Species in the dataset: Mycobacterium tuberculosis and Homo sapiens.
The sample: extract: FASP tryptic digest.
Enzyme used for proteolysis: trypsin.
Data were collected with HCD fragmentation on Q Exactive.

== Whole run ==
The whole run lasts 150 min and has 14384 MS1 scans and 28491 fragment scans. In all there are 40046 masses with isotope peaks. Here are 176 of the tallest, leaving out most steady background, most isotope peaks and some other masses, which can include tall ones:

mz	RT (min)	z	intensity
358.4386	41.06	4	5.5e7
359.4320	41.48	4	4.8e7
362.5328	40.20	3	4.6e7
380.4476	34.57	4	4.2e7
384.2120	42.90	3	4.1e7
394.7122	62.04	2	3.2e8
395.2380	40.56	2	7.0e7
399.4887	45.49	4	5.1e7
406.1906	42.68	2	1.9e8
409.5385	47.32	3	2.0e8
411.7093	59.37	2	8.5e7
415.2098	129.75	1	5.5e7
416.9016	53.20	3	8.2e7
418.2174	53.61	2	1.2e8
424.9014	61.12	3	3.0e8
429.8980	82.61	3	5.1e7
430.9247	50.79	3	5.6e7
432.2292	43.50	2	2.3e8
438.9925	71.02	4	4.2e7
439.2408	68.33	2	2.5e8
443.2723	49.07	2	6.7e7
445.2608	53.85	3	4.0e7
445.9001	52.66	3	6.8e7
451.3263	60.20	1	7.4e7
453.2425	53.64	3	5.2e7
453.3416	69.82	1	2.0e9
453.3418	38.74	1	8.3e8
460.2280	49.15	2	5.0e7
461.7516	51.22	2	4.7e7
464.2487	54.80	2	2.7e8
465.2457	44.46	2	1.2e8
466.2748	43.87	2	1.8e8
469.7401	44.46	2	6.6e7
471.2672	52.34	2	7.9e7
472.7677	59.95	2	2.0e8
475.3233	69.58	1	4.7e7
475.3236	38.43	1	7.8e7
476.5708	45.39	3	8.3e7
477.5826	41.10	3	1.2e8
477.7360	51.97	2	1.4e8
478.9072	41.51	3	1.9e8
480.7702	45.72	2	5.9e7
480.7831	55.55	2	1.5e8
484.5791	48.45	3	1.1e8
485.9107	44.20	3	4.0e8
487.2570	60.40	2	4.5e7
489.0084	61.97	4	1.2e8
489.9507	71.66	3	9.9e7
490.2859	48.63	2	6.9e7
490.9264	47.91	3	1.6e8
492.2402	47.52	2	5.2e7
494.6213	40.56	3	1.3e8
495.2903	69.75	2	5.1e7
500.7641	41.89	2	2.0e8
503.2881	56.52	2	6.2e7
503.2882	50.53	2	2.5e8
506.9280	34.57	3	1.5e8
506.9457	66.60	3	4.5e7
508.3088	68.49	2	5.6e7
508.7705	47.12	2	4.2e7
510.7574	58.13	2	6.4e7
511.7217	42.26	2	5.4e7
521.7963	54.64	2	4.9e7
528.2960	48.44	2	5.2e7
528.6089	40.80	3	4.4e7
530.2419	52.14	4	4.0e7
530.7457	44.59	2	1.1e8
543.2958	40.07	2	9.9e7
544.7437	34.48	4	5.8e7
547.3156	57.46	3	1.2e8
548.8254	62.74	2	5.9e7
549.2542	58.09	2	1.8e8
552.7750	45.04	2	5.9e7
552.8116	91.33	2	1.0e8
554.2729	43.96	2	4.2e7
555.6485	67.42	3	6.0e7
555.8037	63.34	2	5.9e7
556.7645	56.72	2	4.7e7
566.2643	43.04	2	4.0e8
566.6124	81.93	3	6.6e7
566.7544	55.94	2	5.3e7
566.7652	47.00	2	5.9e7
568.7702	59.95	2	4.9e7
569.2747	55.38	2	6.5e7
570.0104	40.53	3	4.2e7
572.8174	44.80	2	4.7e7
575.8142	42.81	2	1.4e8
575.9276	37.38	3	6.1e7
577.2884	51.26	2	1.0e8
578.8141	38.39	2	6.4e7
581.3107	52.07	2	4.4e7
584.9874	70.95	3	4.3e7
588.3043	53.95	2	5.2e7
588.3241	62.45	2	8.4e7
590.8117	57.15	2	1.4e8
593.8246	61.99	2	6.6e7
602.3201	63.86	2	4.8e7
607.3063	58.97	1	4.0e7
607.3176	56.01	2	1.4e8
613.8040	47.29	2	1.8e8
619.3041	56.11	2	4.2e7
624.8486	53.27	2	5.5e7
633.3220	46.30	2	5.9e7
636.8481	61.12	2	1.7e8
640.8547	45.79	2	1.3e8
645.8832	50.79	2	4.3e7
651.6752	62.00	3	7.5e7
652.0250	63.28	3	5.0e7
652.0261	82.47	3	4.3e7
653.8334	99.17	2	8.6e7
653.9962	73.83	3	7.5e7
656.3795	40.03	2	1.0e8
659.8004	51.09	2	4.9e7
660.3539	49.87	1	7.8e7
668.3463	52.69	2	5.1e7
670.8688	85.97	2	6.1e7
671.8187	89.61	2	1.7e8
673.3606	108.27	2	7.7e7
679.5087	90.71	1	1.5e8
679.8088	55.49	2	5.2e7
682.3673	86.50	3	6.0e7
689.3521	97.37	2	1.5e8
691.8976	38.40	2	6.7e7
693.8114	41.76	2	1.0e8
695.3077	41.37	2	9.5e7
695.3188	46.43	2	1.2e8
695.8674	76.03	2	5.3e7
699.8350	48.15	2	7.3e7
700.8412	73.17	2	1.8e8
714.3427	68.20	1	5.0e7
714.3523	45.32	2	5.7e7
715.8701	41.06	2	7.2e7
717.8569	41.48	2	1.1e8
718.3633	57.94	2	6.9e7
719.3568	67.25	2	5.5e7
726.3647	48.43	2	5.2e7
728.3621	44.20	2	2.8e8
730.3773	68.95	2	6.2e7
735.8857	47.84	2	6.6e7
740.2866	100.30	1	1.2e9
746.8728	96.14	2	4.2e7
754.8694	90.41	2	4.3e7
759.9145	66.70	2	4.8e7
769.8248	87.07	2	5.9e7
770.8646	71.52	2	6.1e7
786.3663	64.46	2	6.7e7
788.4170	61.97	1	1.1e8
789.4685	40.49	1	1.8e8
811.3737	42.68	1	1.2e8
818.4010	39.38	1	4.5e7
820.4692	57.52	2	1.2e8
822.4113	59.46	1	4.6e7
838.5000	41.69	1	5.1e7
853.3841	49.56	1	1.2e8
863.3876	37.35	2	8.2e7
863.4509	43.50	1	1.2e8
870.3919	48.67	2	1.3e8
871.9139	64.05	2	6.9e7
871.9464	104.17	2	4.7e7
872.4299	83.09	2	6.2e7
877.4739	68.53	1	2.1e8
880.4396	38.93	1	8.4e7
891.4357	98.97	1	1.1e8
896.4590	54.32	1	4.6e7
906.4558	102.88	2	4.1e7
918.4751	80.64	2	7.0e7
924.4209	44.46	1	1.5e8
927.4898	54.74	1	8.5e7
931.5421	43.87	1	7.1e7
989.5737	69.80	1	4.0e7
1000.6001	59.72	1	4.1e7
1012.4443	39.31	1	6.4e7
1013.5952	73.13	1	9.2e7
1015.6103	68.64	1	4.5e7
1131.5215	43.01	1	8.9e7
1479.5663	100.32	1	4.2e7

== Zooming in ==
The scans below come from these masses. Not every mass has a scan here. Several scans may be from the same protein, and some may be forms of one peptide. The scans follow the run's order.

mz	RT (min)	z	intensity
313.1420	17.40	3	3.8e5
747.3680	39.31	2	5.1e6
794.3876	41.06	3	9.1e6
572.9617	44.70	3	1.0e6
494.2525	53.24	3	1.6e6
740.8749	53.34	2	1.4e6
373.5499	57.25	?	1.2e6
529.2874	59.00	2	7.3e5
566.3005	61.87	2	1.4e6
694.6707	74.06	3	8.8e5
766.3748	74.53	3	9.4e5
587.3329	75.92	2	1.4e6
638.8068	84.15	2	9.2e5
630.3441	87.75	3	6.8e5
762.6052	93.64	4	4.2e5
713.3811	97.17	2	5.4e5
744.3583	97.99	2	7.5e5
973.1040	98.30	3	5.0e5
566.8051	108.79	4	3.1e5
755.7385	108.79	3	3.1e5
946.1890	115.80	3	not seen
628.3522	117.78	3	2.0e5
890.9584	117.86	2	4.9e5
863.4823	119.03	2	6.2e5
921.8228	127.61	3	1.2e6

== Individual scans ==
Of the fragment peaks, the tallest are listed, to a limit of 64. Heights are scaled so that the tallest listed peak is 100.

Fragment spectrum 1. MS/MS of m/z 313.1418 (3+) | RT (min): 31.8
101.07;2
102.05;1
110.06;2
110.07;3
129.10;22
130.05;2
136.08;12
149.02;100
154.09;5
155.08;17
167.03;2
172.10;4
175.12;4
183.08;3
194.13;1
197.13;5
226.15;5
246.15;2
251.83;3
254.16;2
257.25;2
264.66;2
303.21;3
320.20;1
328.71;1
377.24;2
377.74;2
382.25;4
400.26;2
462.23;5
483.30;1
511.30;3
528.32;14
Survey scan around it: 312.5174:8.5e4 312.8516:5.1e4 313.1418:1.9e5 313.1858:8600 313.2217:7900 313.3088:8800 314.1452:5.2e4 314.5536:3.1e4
Leading candidate: no peptide assigned

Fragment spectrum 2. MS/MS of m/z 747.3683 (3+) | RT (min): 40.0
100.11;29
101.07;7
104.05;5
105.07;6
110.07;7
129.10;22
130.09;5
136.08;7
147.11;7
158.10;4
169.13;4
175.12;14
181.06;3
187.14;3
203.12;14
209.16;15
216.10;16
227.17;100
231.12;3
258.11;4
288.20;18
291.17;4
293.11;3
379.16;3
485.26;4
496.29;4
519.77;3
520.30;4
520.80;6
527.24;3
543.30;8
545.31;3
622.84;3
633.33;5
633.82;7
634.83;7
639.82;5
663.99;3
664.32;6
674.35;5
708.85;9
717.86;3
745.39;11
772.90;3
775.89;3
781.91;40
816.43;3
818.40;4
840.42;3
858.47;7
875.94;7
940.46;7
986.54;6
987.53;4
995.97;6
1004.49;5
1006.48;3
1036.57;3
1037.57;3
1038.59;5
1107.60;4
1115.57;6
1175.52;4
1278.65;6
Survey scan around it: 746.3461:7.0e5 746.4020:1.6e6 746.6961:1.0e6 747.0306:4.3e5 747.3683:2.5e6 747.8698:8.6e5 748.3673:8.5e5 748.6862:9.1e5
Leading candidate: EILGTCKMLGQM[+15.9949]TDQVADLR at M+2 (prob. 0.20); or EILGTCKM[+15.9949]LGQMTDQVADLR at M+2 (prob. 0.10)
Matched peaks for the first candidate: y2 (288.20), y1 (175.12), b7 (745.39), immonium Q (101.07), immonium M (104.05), b5-18 (496.29), y10-17 (1175.52), y7 (816.43)

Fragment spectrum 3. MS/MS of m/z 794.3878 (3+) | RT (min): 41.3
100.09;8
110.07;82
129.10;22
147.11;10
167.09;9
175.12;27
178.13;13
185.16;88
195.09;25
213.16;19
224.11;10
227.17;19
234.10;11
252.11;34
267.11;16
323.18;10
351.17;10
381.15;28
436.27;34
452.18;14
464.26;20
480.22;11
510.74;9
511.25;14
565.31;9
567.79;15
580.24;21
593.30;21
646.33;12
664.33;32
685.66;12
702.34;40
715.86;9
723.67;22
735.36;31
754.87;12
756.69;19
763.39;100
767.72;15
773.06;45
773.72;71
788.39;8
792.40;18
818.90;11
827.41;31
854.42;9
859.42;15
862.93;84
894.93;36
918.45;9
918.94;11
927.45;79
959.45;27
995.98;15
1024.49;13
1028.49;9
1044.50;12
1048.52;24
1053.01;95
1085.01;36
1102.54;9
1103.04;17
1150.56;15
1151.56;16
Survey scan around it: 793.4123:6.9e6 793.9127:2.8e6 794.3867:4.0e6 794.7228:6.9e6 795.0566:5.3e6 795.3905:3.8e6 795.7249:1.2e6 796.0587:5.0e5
Leading candidate: IVGGHEAQPHSRPYM[+15.9949]ASLQMR (prob. 0.65); or IVGGHEAQPHSRPYMASLQM[+15.9949]R (prob. 0.25)
Matched peaks for the first candidate: y19-64(2+) (1053.01), a2 (185.16), y15-64(2+) (862.93), immonium H (110.07), y16-64(2+) (927.45), precursor-64(3+) (773.06), y19(2+) (1085.01), y15(2+) (894.93), internal-GGH (252.11), a5 (436.27), y14-64(2+) (827.41), internal-GGHE (381.15), y1 (175.12), y16(2+) (959.45), y9-64 (1048.52), y19(3+) (723.67), b6 (593.30), b5 (464.26), b2 (213.16), y20(3+) (756.69), b8 (792.40), y14(2+) (859.42), b7-18 (646.33), internal-VGGH (351.17), a6 (565.31), precursor-18(3+) (788.39)

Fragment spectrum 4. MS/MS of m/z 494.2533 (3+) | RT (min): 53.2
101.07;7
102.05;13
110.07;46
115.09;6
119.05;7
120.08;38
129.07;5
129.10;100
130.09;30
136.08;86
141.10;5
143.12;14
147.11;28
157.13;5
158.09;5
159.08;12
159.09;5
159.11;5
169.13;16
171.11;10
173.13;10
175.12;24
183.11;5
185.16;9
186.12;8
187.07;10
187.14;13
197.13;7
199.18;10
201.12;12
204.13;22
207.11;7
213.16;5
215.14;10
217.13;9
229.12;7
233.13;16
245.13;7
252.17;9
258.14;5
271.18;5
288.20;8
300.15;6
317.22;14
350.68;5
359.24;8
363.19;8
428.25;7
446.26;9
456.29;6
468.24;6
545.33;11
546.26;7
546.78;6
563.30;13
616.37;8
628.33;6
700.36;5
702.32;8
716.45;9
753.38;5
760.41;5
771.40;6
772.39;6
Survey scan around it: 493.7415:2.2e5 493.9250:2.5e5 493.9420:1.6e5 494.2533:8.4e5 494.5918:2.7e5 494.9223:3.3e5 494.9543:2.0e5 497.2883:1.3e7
Leading candidate: KLENCNYAVELGK (prob. 0.99)
Matched peaks: y1-18 (129.10), immonium Y (136.08), y1-17 (130.09), y1 (147.11), y2 (204.13), y3 (317.22), immonium E (102.05), y5 (545.33), y4 (446.26), y6 (616.37), b6 (702.32), y2-18 (186.12), y4-18 (428.25), internal-AVE (300.15), b4-17 (468.24), y3(2+) (159.11)

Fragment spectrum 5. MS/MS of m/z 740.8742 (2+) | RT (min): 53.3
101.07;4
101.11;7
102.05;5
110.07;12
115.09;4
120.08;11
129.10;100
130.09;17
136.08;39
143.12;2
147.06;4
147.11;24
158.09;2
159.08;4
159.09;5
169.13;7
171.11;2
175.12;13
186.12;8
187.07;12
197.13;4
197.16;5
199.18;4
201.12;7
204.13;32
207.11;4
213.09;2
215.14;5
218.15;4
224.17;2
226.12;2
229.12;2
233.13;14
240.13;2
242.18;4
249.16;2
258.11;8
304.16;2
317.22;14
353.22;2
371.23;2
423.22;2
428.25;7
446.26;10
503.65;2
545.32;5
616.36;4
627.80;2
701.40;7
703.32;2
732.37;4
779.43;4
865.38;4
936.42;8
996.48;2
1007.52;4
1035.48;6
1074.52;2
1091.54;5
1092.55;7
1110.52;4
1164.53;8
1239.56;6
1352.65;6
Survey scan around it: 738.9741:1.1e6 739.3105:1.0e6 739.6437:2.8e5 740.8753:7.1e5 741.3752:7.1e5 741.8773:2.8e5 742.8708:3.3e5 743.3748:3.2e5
The same neutral mass as scan 4, in a different charge state and at about the same time. Recurring here: scan 4's y1, y2, y3, y4, y5 and y6.
Leading candidate: KLENCNYAVELGK (prob. 0.99)
Matched peaks: y1-18 (129.10), immonium Y (136.08), y2 (204.13), y1 (147.11), y1-17 (130.09), y3 (317.22), y4 (446.26), b8 (936.42), y2-18 (186.12), b10 (1164.53), internal-VE-28 (201.12), a1 (101.11), y4-18 (428.25), b9 (1035.48), y11 (1239.56), y12 (1352.65), immonium E (102.05), y5 (545.32), b7 (865.38), y6 (616.36), b2 (242.18), y7 (779.43), y10 (1110.52), precursor-17(2+) (732.37), b2-18 (224.17), y9 (996.48), b3 (371.23), internal-AV-28 (143.12), internal-VE (229.12), b3-18 (353.22), internal-AV (171.11)

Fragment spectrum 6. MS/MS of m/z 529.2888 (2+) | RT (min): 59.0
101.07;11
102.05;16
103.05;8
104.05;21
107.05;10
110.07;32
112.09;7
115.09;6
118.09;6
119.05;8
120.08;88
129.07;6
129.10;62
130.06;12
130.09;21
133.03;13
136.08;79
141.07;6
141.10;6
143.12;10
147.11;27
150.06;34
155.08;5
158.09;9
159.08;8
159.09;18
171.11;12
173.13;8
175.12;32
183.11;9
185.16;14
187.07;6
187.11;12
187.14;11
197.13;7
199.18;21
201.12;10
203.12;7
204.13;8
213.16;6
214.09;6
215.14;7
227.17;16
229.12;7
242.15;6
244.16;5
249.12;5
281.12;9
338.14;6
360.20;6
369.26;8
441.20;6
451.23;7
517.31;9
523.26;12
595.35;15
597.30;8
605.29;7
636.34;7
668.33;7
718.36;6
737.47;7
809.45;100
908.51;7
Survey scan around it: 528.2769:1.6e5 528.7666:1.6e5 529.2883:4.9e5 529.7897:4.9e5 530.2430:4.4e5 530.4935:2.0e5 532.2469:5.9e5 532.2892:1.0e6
Leading candidate: KPSQLSGGQR (prob. 0.30)
Matched peaks: y1 (175.12), immonium Q (101.07), y1-17 (158.09), immonium R-17 (112.09), y3 (360.20)

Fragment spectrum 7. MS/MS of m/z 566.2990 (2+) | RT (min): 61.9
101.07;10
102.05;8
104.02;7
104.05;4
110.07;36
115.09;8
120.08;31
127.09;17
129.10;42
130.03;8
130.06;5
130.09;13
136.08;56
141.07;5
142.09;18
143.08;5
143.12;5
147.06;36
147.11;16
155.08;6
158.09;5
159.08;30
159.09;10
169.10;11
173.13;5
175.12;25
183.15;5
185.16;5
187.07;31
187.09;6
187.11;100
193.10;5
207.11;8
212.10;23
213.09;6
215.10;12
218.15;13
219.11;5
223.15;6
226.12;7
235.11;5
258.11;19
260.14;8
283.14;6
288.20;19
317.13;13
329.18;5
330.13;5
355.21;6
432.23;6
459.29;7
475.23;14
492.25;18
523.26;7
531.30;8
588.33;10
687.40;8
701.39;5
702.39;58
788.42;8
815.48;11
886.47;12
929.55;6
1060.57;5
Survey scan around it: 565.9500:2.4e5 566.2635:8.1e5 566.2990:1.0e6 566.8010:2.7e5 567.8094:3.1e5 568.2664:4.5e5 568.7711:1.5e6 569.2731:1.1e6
Leading candidate: AAC[+71.0371]LPLPGYR (prob. 0.90)
Matched peaks: y6 (702.39), immonium Y (136.08), y1 (175.12), y4 (492.25), y4-17 (475.23), b3 (317.13), y7 (815.48), a2 (115.09), y1-17 (158.09), b2 (143.08)

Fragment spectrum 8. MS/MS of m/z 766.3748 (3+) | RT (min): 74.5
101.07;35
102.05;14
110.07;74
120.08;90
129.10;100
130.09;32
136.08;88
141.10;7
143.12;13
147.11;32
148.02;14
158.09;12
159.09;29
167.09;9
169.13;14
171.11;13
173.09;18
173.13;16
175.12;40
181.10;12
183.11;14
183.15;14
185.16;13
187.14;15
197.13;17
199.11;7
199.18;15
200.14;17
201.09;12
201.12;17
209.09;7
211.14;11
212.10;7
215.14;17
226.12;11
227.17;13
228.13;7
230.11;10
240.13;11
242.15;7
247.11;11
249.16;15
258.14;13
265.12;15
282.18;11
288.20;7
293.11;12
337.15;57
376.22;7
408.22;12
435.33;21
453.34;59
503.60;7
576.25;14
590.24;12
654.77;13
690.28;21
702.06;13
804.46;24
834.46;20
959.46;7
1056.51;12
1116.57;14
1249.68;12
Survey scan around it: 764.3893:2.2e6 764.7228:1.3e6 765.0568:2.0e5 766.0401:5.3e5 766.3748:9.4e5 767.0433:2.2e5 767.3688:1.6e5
Leading candidate: no confident match

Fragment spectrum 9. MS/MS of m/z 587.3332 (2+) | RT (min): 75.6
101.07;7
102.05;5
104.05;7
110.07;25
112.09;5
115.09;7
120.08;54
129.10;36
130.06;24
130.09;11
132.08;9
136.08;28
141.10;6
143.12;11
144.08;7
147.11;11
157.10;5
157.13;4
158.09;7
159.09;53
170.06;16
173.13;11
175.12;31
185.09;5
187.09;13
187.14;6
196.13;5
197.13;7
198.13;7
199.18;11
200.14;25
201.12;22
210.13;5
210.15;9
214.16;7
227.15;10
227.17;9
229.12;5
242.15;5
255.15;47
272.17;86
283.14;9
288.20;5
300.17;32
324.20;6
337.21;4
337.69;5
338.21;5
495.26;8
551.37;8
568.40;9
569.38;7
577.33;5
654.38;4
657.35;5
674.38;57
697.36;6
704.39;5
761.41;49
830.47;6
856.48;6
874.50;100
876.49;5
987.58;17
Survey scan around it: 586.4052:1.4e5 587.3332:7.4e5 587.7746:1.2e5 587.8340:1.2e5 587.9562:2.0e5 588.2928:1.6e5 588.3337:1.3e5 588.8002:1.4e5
Leading candidate: WLLSPSTTLR (prob. 0.99)
Matched peaks: y8 (874.50), a2 (272.17), y6 (674.38), immonium W (159.09), y7 (761.41), b2 (300.17), y1 (175.12), internal-LS (201.12), y9 (987.58), internal-LL-28 (199.18), internal-LS-28 (173.13), internal-LL (227.17), y1-17 (158.09), y8-18 (856.48), y5 (577.33), internal-SP (185.09), y6(2+) (337.69), y2 (288.20), internal-SP-28 (157.10), y6-17 (657.35), immonium R-17 (112.09)

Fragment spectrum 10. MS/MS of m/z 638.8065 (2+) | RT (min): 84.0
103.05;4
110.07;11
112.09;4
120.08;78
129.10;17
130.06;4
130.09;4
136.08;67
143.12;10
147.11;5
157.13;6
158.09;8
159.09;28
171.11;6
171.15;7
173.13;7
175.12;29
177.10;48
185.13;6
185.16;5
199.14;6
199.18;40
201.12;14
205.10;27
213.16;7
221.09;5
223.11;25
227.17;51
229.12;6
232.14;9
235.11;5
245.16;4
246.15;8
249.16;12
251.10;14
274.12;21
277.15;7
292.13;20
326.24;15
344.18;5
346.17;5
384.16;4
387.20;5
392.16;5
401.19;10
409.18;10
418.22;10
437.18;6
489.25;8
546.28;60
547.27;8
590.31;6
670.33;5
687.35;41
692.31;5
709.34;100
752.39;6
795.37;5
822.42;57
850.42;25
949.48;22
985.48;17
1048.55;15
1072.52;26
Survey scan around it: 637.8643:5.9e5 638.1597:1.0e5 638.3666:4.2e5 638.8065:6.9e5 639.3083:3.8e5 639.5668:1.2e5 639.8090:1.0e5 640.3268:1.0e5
Leading candidate: GFSYLYGAWGR (prob. 0.99)
Matched peaks: y6 (709.34), immonium F (120.08), immonium Y (136.08), y5 (546.28), y7 (822.42), a2 (177.10), y1 (175.12), immonium W (159.09), b2 (205.10), y9 (1072.52), internal-SY-28 (223.11), b3-18 (274.12), b3 (292.13), y8 (985.48), internal-SY (251.10), internal-YL-28 (249.16), y3 (418.22), y3-17 (401.19), y2 (232.14), y1-17 (158.09), y4 (489.25), internal-YL (277.15), b4-18 (437.18), internal-FS (235.11), internal-YG (221.09), y6-17 (692.31), immonium R-17 (112.09)
Likely interfering peptide: LLVVYPWTQR, 2+, precursor 637.86. Ions: b2 (227.17), b3 (326.24), y4 (590.31), y5 (687.35), y6 (850.42), y7 (949.48), y8 (1048.55)

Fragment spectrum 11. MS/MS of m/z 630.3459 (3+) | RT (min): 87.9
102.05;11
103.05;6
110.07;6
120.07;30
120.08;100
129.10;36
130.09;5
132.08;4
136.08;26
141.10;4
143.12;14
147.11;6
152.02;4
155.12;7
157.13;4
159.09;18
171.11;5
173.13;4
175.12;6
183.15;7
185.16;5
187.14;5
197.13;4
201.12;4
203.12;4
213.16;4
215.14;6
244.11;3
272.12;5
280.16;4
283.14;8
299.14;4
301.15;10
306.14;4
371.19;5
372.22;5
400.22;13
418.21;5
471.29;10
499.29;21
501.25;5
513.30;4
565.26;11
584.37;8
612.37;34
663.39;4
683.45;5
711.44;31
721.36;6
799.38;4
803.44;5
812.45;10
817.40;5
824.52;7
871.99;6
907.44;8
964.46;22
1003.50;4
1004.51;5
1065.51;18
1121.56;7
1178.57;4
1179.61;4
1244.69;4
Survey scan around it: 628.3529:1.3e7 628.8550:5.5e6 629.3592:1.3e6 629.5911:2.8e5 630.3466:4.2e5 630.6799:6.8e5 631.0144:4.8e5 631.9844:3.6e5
Leading candidate: KGDVVIVLTGWRPGSGFT (prob. 0.99)
Matched peaks: immonium F (120.08), b6 (612.37), b7 (711.44), y1 (120.07), y9 (964.46), b5 (499.29), immonium W (159.09), y10 (1065.51), b4 (400.22), y6 (565.26), y1-18 (102.05), b3 (301.15), a5 (471.29), y8 (907.44), b3-18 (283.14), a6 (584.37), b8 (824.52), y7 (721.36), internal-LT (215.14), internal-LT-28 (187.14), internal-GDVV (371.19), a4 (372.22), internal-TGWR (501.25), internal-VI-28 (185.16), a7 (683.45), b16-17(2+) (803.44), internal-GDV (272.12), internal-VI (213.16), internal-LT-18 (197.13), y3-18 (306.14), internal-GW (244.11)

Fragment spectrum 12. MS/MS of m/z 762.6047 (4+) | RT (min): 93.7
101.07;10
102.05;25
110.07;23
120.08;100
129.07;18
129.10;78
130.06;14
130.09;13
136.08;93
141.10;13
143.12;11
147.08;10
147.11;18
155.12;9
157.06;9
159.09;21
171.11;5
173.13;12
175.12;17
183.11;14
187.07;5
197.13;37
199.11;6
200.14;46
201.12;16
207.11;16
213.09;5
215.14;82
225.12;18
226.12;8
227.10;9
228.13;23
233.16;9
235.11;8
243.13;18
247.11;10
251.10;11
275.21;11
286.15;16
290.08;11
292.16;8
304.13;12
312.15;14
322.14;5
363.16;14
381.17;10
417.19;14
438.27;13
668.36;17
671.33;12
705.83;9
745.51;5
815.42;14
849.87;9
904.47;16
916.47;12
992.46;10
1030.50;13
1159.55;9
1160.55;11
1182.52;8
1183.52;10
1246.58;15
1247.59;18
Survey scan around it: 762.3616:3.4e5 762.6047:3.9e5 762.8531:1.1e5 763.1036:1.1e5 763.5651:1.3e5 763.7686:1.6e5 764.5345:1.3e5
Leading candidate: ELSSFIDKGQELCADYSENTFTEYKK at M+2 (prob. 0.90)
Matched peaks: immonium F (120.08), immonium Y (136.08), a2 (215.14), y1-18 (129.10), a1 (102.05), b2 (243.13), y1 (147.11), y10+i (1247.59), b2-18 (225.12), y5 (668.36), internal-LS (201.12), internal-SF-28 (207.11), y10 (1246.58), y6 (815.42), b3-18 (312.15), internal-NTF (363.16), b4 (417.19), internal-LS-18 (183.11), y3 (438.27), y1-17 (130.09), y8 (1030.50), internal-SSF-18 (304.13), internal-LS-28 (173.13), y7 (916.47), internal-CAD (290.08), y2 (275.21), internal-YS (251.10), y9+i (1160.55), immonium Q (101.07), y14(2+) (849.87), y9 (1159.55), internal-YK (292.16), internal-SF (235.11), internal-AD (187.07), internal-SSF (322.14)

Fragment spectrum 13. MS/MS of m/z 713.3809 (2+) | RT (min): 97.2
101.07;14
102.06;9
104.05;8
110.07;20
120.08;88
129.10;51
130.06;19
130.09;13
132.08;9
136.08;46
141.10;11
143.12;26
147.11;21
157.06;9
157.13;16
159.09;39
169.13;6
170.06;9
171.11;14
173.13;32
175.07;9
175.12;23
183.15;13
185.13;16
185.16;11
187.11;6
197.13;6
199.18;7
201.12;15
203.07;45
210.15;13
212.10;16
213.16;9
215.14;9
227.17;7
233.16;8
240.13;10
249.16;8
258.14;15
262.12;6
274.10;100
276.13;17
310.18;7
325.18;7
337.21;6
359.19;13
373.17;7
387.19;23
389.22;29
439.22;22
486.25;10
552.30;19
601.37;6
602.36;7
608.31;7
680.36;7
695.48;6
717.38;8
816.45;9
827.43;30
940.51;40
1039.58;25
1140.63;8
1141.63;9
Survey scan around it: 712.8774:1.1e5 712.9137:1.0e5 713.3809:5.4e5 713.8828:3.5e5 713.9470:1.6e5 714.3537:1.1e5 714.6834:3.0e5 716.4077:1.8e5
Leading candidate: SDALVIFQLYEK (prob. 0.99)
Matched peaks: b3 (274.10), immonium F (120.08), y1-18 (129.10), immonium Y (136.08), b2 (203.07), y7 (940.51), y6 (827.43), internal-IFQ (389.22), y8 (1039.58), b4 (387.19), y3 (439.22), y1 (147.11), y4 (552.30), internal-FQ (276.13), internal-AL-28 (157.13), internal-AL (185.13), y2-18 (258.14), immonium Q (101.07), y1-17 (130.09), a4 (359.19), internal-LV-28 (185.16), b5 (486.25), immonium E (102.06), a2 (175.07), internal-LV (213.16), y5 (680.36)

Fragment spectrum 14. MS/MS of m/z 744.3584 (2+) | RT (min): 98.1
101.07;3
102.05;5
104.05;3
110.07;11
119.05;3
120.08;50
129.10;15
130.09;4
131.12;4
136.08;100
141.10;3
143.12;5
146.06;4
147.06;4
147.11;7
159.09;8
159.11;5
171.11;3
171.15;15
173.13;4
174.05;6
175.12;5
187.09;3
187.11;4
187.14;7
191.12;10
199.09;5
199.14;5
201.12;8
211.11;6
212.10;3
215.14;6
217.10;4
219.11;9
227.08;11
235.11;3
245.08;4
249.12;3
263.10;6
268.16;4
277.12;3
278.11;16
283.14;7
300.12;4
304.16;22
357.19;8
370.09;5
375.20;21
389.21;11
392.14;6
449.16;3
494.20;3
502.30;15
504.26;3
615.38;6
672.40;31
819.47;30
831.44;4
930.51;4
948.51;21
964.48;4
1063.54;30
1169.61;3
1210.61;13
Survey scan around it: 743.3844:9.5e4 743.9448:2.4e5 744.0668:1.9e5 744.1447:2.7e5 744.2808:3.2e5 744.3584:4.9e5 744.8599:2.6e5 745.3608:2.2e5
Leading candidate: GGYFDEFGIIRDV (prob. 0.99)
Matched peaks: immonium Y (136.08), immonium F (120.08), y6 (672.40), y7 (819.47), y9 (1063.54), y8 (948.51), b3 (278.11), y4 (502.30), y10 (1210.61), y3 (389.21), internal-FDE (392.14), internal-FD (263.10), y5 (615.38), immonium E (102.05), internal-GI-28 (143.12), y8-18 (930.51), internal-DE (245.08), internal-DEFG (449.16), internal-GI (171.11), internal-EF (277.12), internal-EF-28 (249.12), internal-FD-28 (235.11)

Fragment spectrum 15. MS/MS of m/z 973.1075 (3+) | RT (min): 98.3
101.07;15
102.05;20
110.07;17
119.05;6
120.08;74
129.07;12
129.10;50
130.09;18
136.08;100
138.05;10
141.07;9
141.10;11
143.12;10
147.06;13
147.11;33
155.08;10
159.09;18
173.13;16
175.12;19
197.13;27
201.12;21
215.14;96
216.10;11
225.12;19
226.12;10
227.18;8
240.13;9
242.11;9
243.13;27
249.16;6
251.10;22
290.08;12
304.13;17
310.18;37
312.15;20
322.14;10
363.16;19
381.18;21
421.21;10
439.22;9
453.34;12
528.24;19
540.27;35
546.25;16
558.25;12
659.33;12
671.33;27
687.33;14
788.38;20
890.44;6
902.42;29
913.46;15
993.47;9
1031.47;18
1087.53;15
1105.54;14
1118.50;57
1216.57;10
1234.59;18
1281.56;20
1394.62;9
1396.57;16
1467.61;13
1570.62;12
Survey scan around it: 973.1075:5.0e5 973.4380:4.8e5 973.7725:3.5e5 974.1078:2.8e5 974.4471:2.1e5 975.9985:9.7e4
Leading candidate: ELSSFIDKGQELCADYSENTFTEYK (prob. 0.99)
Matched peaks: immonium Y (136.08), a2 (215.14), immonium F (120.08), y9 (1118.50), y1-18 (129.10), y2 (310.18), y4 (540.27), y1 (147.11), y7 (902.42), b2 (243.13), internal-YS (251.10), internal-LS (201.12), a1 (102.05), b3-18 (312.15), y6 (788.38), y10 (1281.56), internal-NTF (363.16), b2-18 (225.12), y8 (1031.47), y1-17 (130.09), b11 (1234.59), internal-SSF-18 (304.13), b5-18 (546.25), internal-LS-28 (173.13), y11 (1396.57), b10-18 (1087.53), immonium Q (101.07), y5 (687.33), b10 (1105.54), y12 (1467.61), b6-18 (659.33), internal-CAD (290.08), y13 (1570.62), internal-NT (216.10), y3-18 (421.21), internal-SSF (322.14), b11-18 (1216.57), y3 (439.22), y24(2+) (1394.62)

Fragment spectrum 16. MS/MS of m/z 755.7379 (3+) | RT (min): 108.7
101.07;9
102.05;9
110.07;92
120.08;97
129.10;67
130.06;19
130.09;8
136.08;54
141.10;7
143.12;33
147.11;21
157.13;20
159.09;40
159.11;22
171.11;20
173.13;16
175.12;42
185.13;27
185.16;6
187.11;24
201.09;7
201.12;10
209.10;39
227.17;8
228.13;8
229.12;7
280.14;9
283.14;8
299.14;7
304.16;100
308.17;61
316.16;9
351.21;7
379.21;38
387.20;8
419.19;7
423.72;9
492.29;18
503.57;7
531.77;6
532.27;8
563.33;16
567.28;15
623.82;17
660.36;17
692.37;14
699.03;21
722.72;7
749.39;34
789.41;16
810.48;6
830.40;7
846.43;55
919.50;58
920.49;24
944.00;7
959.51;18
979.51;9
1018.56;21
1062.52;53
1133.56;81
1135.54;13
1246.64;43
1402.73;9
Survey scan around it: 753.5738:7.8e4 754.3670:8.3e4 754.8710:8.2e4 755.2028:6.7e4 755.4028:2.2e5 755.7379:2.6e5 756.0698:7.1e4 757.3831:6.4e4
Leading candidate: VAHALAEGLGVIACIGEKLDER at M+1 (prob. 0.99)
Matched peaks: y2 (304.16), immonium H (110.07), y10 (1133.56), b3 (308.17), b10 (919.50), y7 (846.43), y9 (1062.52), y11 (1246.64), y1 (175.12), internal-AH (209.10), b4 (379.21), b8 (749.39), a2 (143.12), internal-AL (185.13), b11 (1018.56), b2 (171.11), internal-AL-28 (157.13), b5 (492.29), y8 (959.51), y11(2+) (623.82), y5 (660.36), y6 (789.41), b6 (563.33), y10(2+) (567.28), b7 (692.37), internal-LD-28 (201.12), internal-AHA (280.14), y7(2+) (423.72), y13 (1402.73), immonium E (102.05), y4 (532.27), internal-GLG (228.13), a4 (351.21), internal-LD (229.12), y3 (419.19), internal-AE (201.09), y9(2+) (531.77)

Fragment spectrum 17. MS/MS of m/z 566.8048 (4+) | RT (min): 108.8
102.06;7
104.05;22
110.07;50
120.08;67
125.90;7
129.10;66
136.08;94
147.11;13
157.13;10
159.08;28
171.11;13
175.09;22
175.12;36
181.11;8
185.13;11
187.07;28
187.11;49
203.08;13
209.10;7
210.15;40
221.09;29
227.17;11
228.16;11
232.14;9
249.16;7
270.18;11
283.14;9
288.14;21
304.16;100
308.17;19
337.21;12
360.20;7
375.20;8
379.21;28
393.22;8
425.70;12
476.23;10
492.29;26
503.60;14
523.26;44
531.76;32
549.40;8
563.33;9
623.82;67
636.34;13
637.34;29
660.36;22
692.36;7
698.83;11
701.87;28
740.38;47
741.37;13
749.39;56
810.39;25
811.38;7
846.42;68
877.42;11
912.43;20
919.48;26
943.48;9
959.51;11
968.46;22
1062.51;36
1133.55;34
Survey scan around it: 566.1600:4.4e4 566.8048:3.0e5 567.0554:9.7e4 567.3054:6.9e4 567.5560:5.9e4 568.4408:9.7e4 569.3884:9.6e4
Leading candidate: VAHALAEGLGVIACIGEKLDER (prob. 0.99)
Matched peaks: y2 (304.16), y7 (846.42), y11(2+) (623.82), b8 (749.39), immonium H (110.07), y1 (175.12), y9 (1062.51), y10 (1133.55), y9(2+) (531.76), y13(2+) (701.87), internal-EG-28 (159.08), b4 (379.21), internal-EG (187.07), b5 (492.29), y5 (660.36), internal-IAC (288.14), b3 (308.17), b2 (171.11), internal-AL (185.13), y8 (959.51), internal-LGV (270.18), internal-AL-28 (157.13), b6 (563.33), b8(2+) (375.20), internal-AHAL (393.22), internal-AH-28 (181.11), internal-AH (209.10), immonium E (102.06)

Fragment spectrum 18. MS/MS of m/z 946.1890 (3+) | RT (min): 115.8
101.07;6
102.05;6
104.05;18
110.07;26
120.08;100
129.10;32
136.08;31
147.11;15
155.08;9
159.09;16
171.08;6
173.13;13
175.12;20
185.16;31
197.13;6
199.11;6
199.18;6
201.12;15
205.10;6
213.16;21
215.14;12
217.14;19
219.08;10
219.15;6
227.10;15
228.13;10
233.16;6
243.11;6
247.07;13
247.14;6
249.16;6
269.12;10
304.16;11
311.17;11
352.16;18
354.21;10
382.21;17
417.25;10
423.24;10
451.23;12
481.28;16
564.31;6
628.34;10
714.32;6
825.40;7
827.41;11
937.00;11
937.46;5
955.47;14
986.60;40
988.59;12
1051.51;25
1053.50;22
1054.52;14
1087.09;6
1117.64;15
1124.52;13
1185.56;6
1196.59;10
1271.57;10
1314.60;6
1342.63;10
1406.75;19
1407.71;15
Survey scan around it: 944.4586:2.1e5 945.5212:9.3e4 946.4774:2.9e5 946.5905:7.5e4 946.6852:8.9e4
Leading candidate: VLFGFVPETKEELQVMPGNIVFVLK at M+3 (prob. 0.90)
Matched peaks: immonium F (120.08), y9 (986.60), y1-18 (129.10), a2 (185.16), b2 (213.16), immonium M (104.05), internal-FGF (352.16), internal-PGNI (382.21), internal-PGNIV (481.28), y10 (1117.64), y1 (147.11), internal-FGFV (451.23), internal-GFV (304.16), b4 (417.25), internal-PGN (269.12), b5 (564.31), internal-PETKEE (714.32), immonium E (102.05), immonium Q (101.07)

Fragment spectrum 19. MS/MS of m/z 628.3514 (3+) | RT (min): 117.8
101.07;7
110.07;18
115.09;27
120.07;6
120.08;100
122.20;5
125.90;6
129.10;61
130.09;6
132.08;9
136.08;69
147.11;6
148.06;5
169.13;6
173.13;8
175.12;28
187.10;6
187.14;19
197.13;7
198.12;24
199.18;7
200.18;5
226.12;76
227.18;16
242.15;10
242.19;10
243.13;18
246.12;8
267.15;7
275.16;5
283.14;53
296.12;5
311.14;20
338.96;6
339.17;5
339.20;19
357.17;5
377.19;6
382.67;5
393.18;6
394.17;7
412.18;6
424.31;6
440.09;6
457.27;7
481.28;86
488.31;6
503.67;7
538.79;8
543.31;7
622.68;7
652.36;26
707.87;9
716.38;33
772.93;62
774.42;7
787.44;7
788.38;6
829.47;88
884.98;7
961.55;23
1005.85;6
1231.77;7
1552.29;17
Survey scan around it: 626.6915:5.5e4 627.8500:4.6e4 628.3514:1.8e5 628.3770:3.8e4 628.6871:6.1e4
Leading candidate: PQLLQNIN[+0.9840]GIIEAFRR (prob. 0.99)
Matched peaks: immonium F (120.08), y14(2+) (829.47), y8(2+) (481.28), b2 (226.12), y13(2+) (772.93), y12(2+) (716.38), y1 (175.12), y11(2+) (652.36), a2 (198.12), y8 (961.55), b3 (339.20), internal-IE (243.13), internal-LL (227.18), internal-QL (242.15), y12-17(2+) (707.87), y9(2+) (538.79), y6-17 (774.42), y15-17(2+) (884.98), immonium Q (101.07), precursor-17(3+) (622.68), internal-LL-28 (199.18), y4(2+) (275.16)

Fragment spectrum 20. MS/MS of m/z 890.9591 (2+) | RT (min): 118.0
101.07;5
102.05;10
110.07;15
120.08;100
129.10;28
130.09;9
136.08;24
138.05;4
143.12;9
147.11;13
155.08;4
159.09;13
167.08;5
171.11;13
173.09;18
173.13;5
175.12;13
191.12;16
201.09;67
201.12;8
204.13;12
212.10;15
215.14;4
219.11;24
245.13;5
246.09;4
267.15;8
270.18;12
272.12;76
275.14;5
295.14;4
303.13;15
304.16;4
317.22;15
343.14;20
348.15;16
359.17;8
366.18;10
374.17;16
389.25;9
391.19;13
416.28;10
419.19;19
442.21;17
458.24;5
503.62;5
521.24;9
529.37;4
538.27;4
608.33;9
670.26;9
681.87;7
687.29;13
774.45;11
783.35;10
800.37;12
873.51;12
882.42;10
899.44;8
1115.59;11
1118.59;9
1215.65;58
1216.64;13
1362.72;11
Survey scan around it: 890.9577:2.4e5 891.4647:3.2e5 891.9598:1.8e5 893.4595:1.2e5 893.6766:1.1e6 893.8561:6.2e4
Leading candidate: AEAFFPNMVNMLVLGK (prob. 0.99)
Matched peaks: immonium F (120.08), b3 (272.12), b2 (201.09), y11 (1215.65), y1-18 (129.10), internal-AF (219.11), internal-PNM (343.14), b4 (419.19), a2 (173.09), internal-PNMV (442.21), internal-EAF (348.15), internal-AF-28 (191.12), internal-PN (212.10), y3 (317.22), internal-PNMVNM (687.29), a4 (391.19), y1 (147.11), internal-LG (171.11), y8 (873.51), y2 (204.13), internal-VLG (270.18), y7 (774.45), y12 (1362.72), immonium E (102.05), internal-AFF (366.18), y4 (416.28), internal-LG-28 (143.12), y10 (1118.59), y11(2+) (608.33), y1-17 (130.09), internal-FPN (359.17), internal-FF-28 (267.15), y12(2+) (681.87), internal-VNML (458.24), internal-FP (245.13), internal-FF (295.14), y5 (529.37), internal-NM (246.09)

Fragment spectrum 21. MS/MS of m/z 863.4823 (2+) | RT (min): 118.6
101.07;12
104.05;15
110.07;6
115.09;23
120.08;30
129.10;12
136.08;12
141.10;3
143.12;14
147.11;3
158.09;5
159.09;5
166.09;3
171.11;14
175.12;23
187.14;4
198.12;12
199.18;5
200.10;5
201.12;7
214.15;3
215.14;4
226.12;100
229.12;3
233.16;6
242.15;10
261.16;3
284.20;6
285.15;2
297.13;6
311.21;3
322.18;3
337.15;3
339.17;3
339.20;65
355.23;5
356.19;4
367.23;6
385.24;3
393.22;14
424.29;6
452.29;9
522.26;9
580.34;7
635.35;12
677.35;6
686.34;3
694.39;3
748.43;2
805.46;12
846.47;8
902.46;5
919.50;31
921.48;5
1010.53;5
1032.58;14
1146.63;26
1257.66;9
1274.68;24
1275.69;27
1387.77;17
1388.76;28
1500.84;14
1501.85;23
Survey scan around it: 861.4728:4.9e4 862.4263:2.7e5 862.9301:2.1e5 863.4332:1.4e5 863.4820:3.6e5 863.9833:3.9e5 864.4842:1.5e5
Against scan 19, the neutral mass is about 157.08 Da lighter. Shared peaks include scan 19's b2, b3 and y1.
Leading candidate: PQLLQNINGIIEAFR (prob. 0.99)
Matched peaks: b2 (226.12), b3 (339.20), y8 (919.50), immonium F (120.08), y12+i (1388.76), y11+i (1275.69), y10 (1146.63), y11 (1274.68), y13+i (1501.85), y1 (175.12), y12 (1387.77), internal-GI (171.11), y13 (1500.84), y3 (393.22), internal-GI-28 (143.12), y9 (1032.58), a2 (198.12), y7 (805.46), immonium Q (101.07), y5 (635.35), internal-QL (242.15), y11-17 (1257.66), y4 (522.26), b4 (452.29), b5 (580.34), b6-17 (677.35), a4 (424.29), internal-GII (284.20), y1-17 (158.09), y8-17 (902.46), internal-QLL (355.23), internal-LQN (356.19), internal-QL-28 (214.15), y2 (322.18), b6 (694.39), a3 (311.21), internal-ING (285.15), y6 (748.43)

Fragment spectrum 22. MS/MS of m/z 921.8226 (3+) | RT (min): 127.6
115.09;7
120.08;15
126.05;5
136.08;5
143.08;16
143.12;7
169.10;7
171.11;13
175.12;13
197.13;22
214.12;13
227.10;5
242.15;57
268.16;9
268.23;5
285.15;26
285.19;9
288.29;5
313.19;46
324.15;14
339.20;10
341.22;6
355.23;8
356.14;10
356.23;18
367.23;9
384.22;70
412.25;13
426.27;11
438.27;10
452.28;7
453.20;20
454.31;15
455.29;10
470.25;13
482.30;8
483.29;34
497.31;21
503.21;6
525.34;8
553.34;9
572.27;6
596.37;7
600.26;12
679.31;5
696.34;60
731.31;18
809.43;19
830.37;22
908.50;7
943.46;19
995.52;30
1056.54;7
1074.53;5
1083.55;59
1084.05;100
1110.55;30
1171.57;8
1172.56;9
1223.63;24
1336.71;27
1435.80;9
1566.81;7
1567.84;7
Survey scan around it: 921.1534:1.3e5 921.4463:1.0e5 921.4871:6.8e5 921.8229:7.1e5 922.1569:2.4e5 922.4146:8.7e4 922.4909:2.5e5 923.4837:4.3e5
Leading candidate: unknown

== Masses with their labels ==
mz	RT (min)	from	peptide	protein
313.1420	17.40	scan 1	unassigned	-
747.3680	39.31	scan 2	EILGTCKMLGQM[+15.9949]TDQVADLR at M+2 (only a guess)	VCL, if the peptide is right
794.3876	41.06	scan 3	IVGGHEAQPHSRPYM[+15.9949]ASLQMR (site uncertain)	PRTN3
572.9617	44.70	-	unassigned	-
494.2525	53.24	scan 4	KLENCNYAVELGK	LCP1 (or a close relative)
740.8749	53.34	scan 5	KLENCNYAVELGK	LCP1 (or a close relative)
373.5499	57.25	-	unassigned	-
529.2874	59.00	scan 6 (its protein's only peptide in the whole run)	KPSQLSGGQR (only a guess)	sugC, if the peptide is right (rests on one peptide)
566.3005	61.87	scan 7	AAC[+71.0371]LPLPGYR	LCP1
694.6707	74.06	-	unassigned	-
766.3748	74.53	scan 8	unassigned	-
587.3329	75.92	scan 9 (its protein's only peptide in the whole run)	WLLSPSTTLR	PADI2 (rests on one peptide)
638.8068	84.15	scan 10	GFSYLYGAWGR	OLFM4
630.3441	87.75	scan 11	KGDVVIVLTGWRPGSGFT	PKM
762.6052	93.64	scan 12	ELSSFIDKGQELCADYSENTFTEYKK at M+2	GC
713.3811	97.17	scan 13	SDALVIFQLYEK	LCP1
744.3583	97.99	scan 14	GGYFDEFGIIRDV	G6PD
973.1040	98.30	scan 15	ELSSFIDKGQELCADYSENTFTEYK	GC
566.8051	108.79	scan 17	VAHALAEGLGVIACIGEKLDER	TPI1
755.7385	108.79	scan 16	VAHALAEGLGVIACIGEKLDER at M+1	TPI1
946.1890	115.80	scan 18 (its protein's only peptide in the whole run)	VLFGFVPETKEELQVMPGNIVFVLK at M+3	NCF2 (rests on one peptide)
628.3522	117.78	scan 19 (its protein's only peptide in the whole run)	PQLLQNIN[+0.9840]GIIEAFRR	CRNN (rests on one peptide)
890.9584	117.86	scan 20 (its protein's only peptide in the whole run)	AEAFFPNMVNMLVLGK	PADI4 (rests on one peptide)
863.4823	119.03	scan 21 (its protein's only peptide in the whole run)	PQLLQNINGIIEAFR	CRNN (rests on one peptide)
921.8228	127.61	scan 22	unassigned	-

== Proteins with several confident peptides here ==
- Scans 4, 5, 7 and 13: 3 peptides of Plastin-2 (LCP1, P13796). These scans cover residues 40-49, 421-432 and 456-468 of its 627 residues. 1 of the peptides could also come from a close relative.
- Scans 12 and 15: 2 peptides of Vitamin D-binding protein (GC, P02774). These scans cover residues 395-420 of its 474 residues.
- Scans 19 and 21: 2 peptides of Cornulin (CRNN, Q9UBG3). These scans cover residues 2-17 of its 495 residues.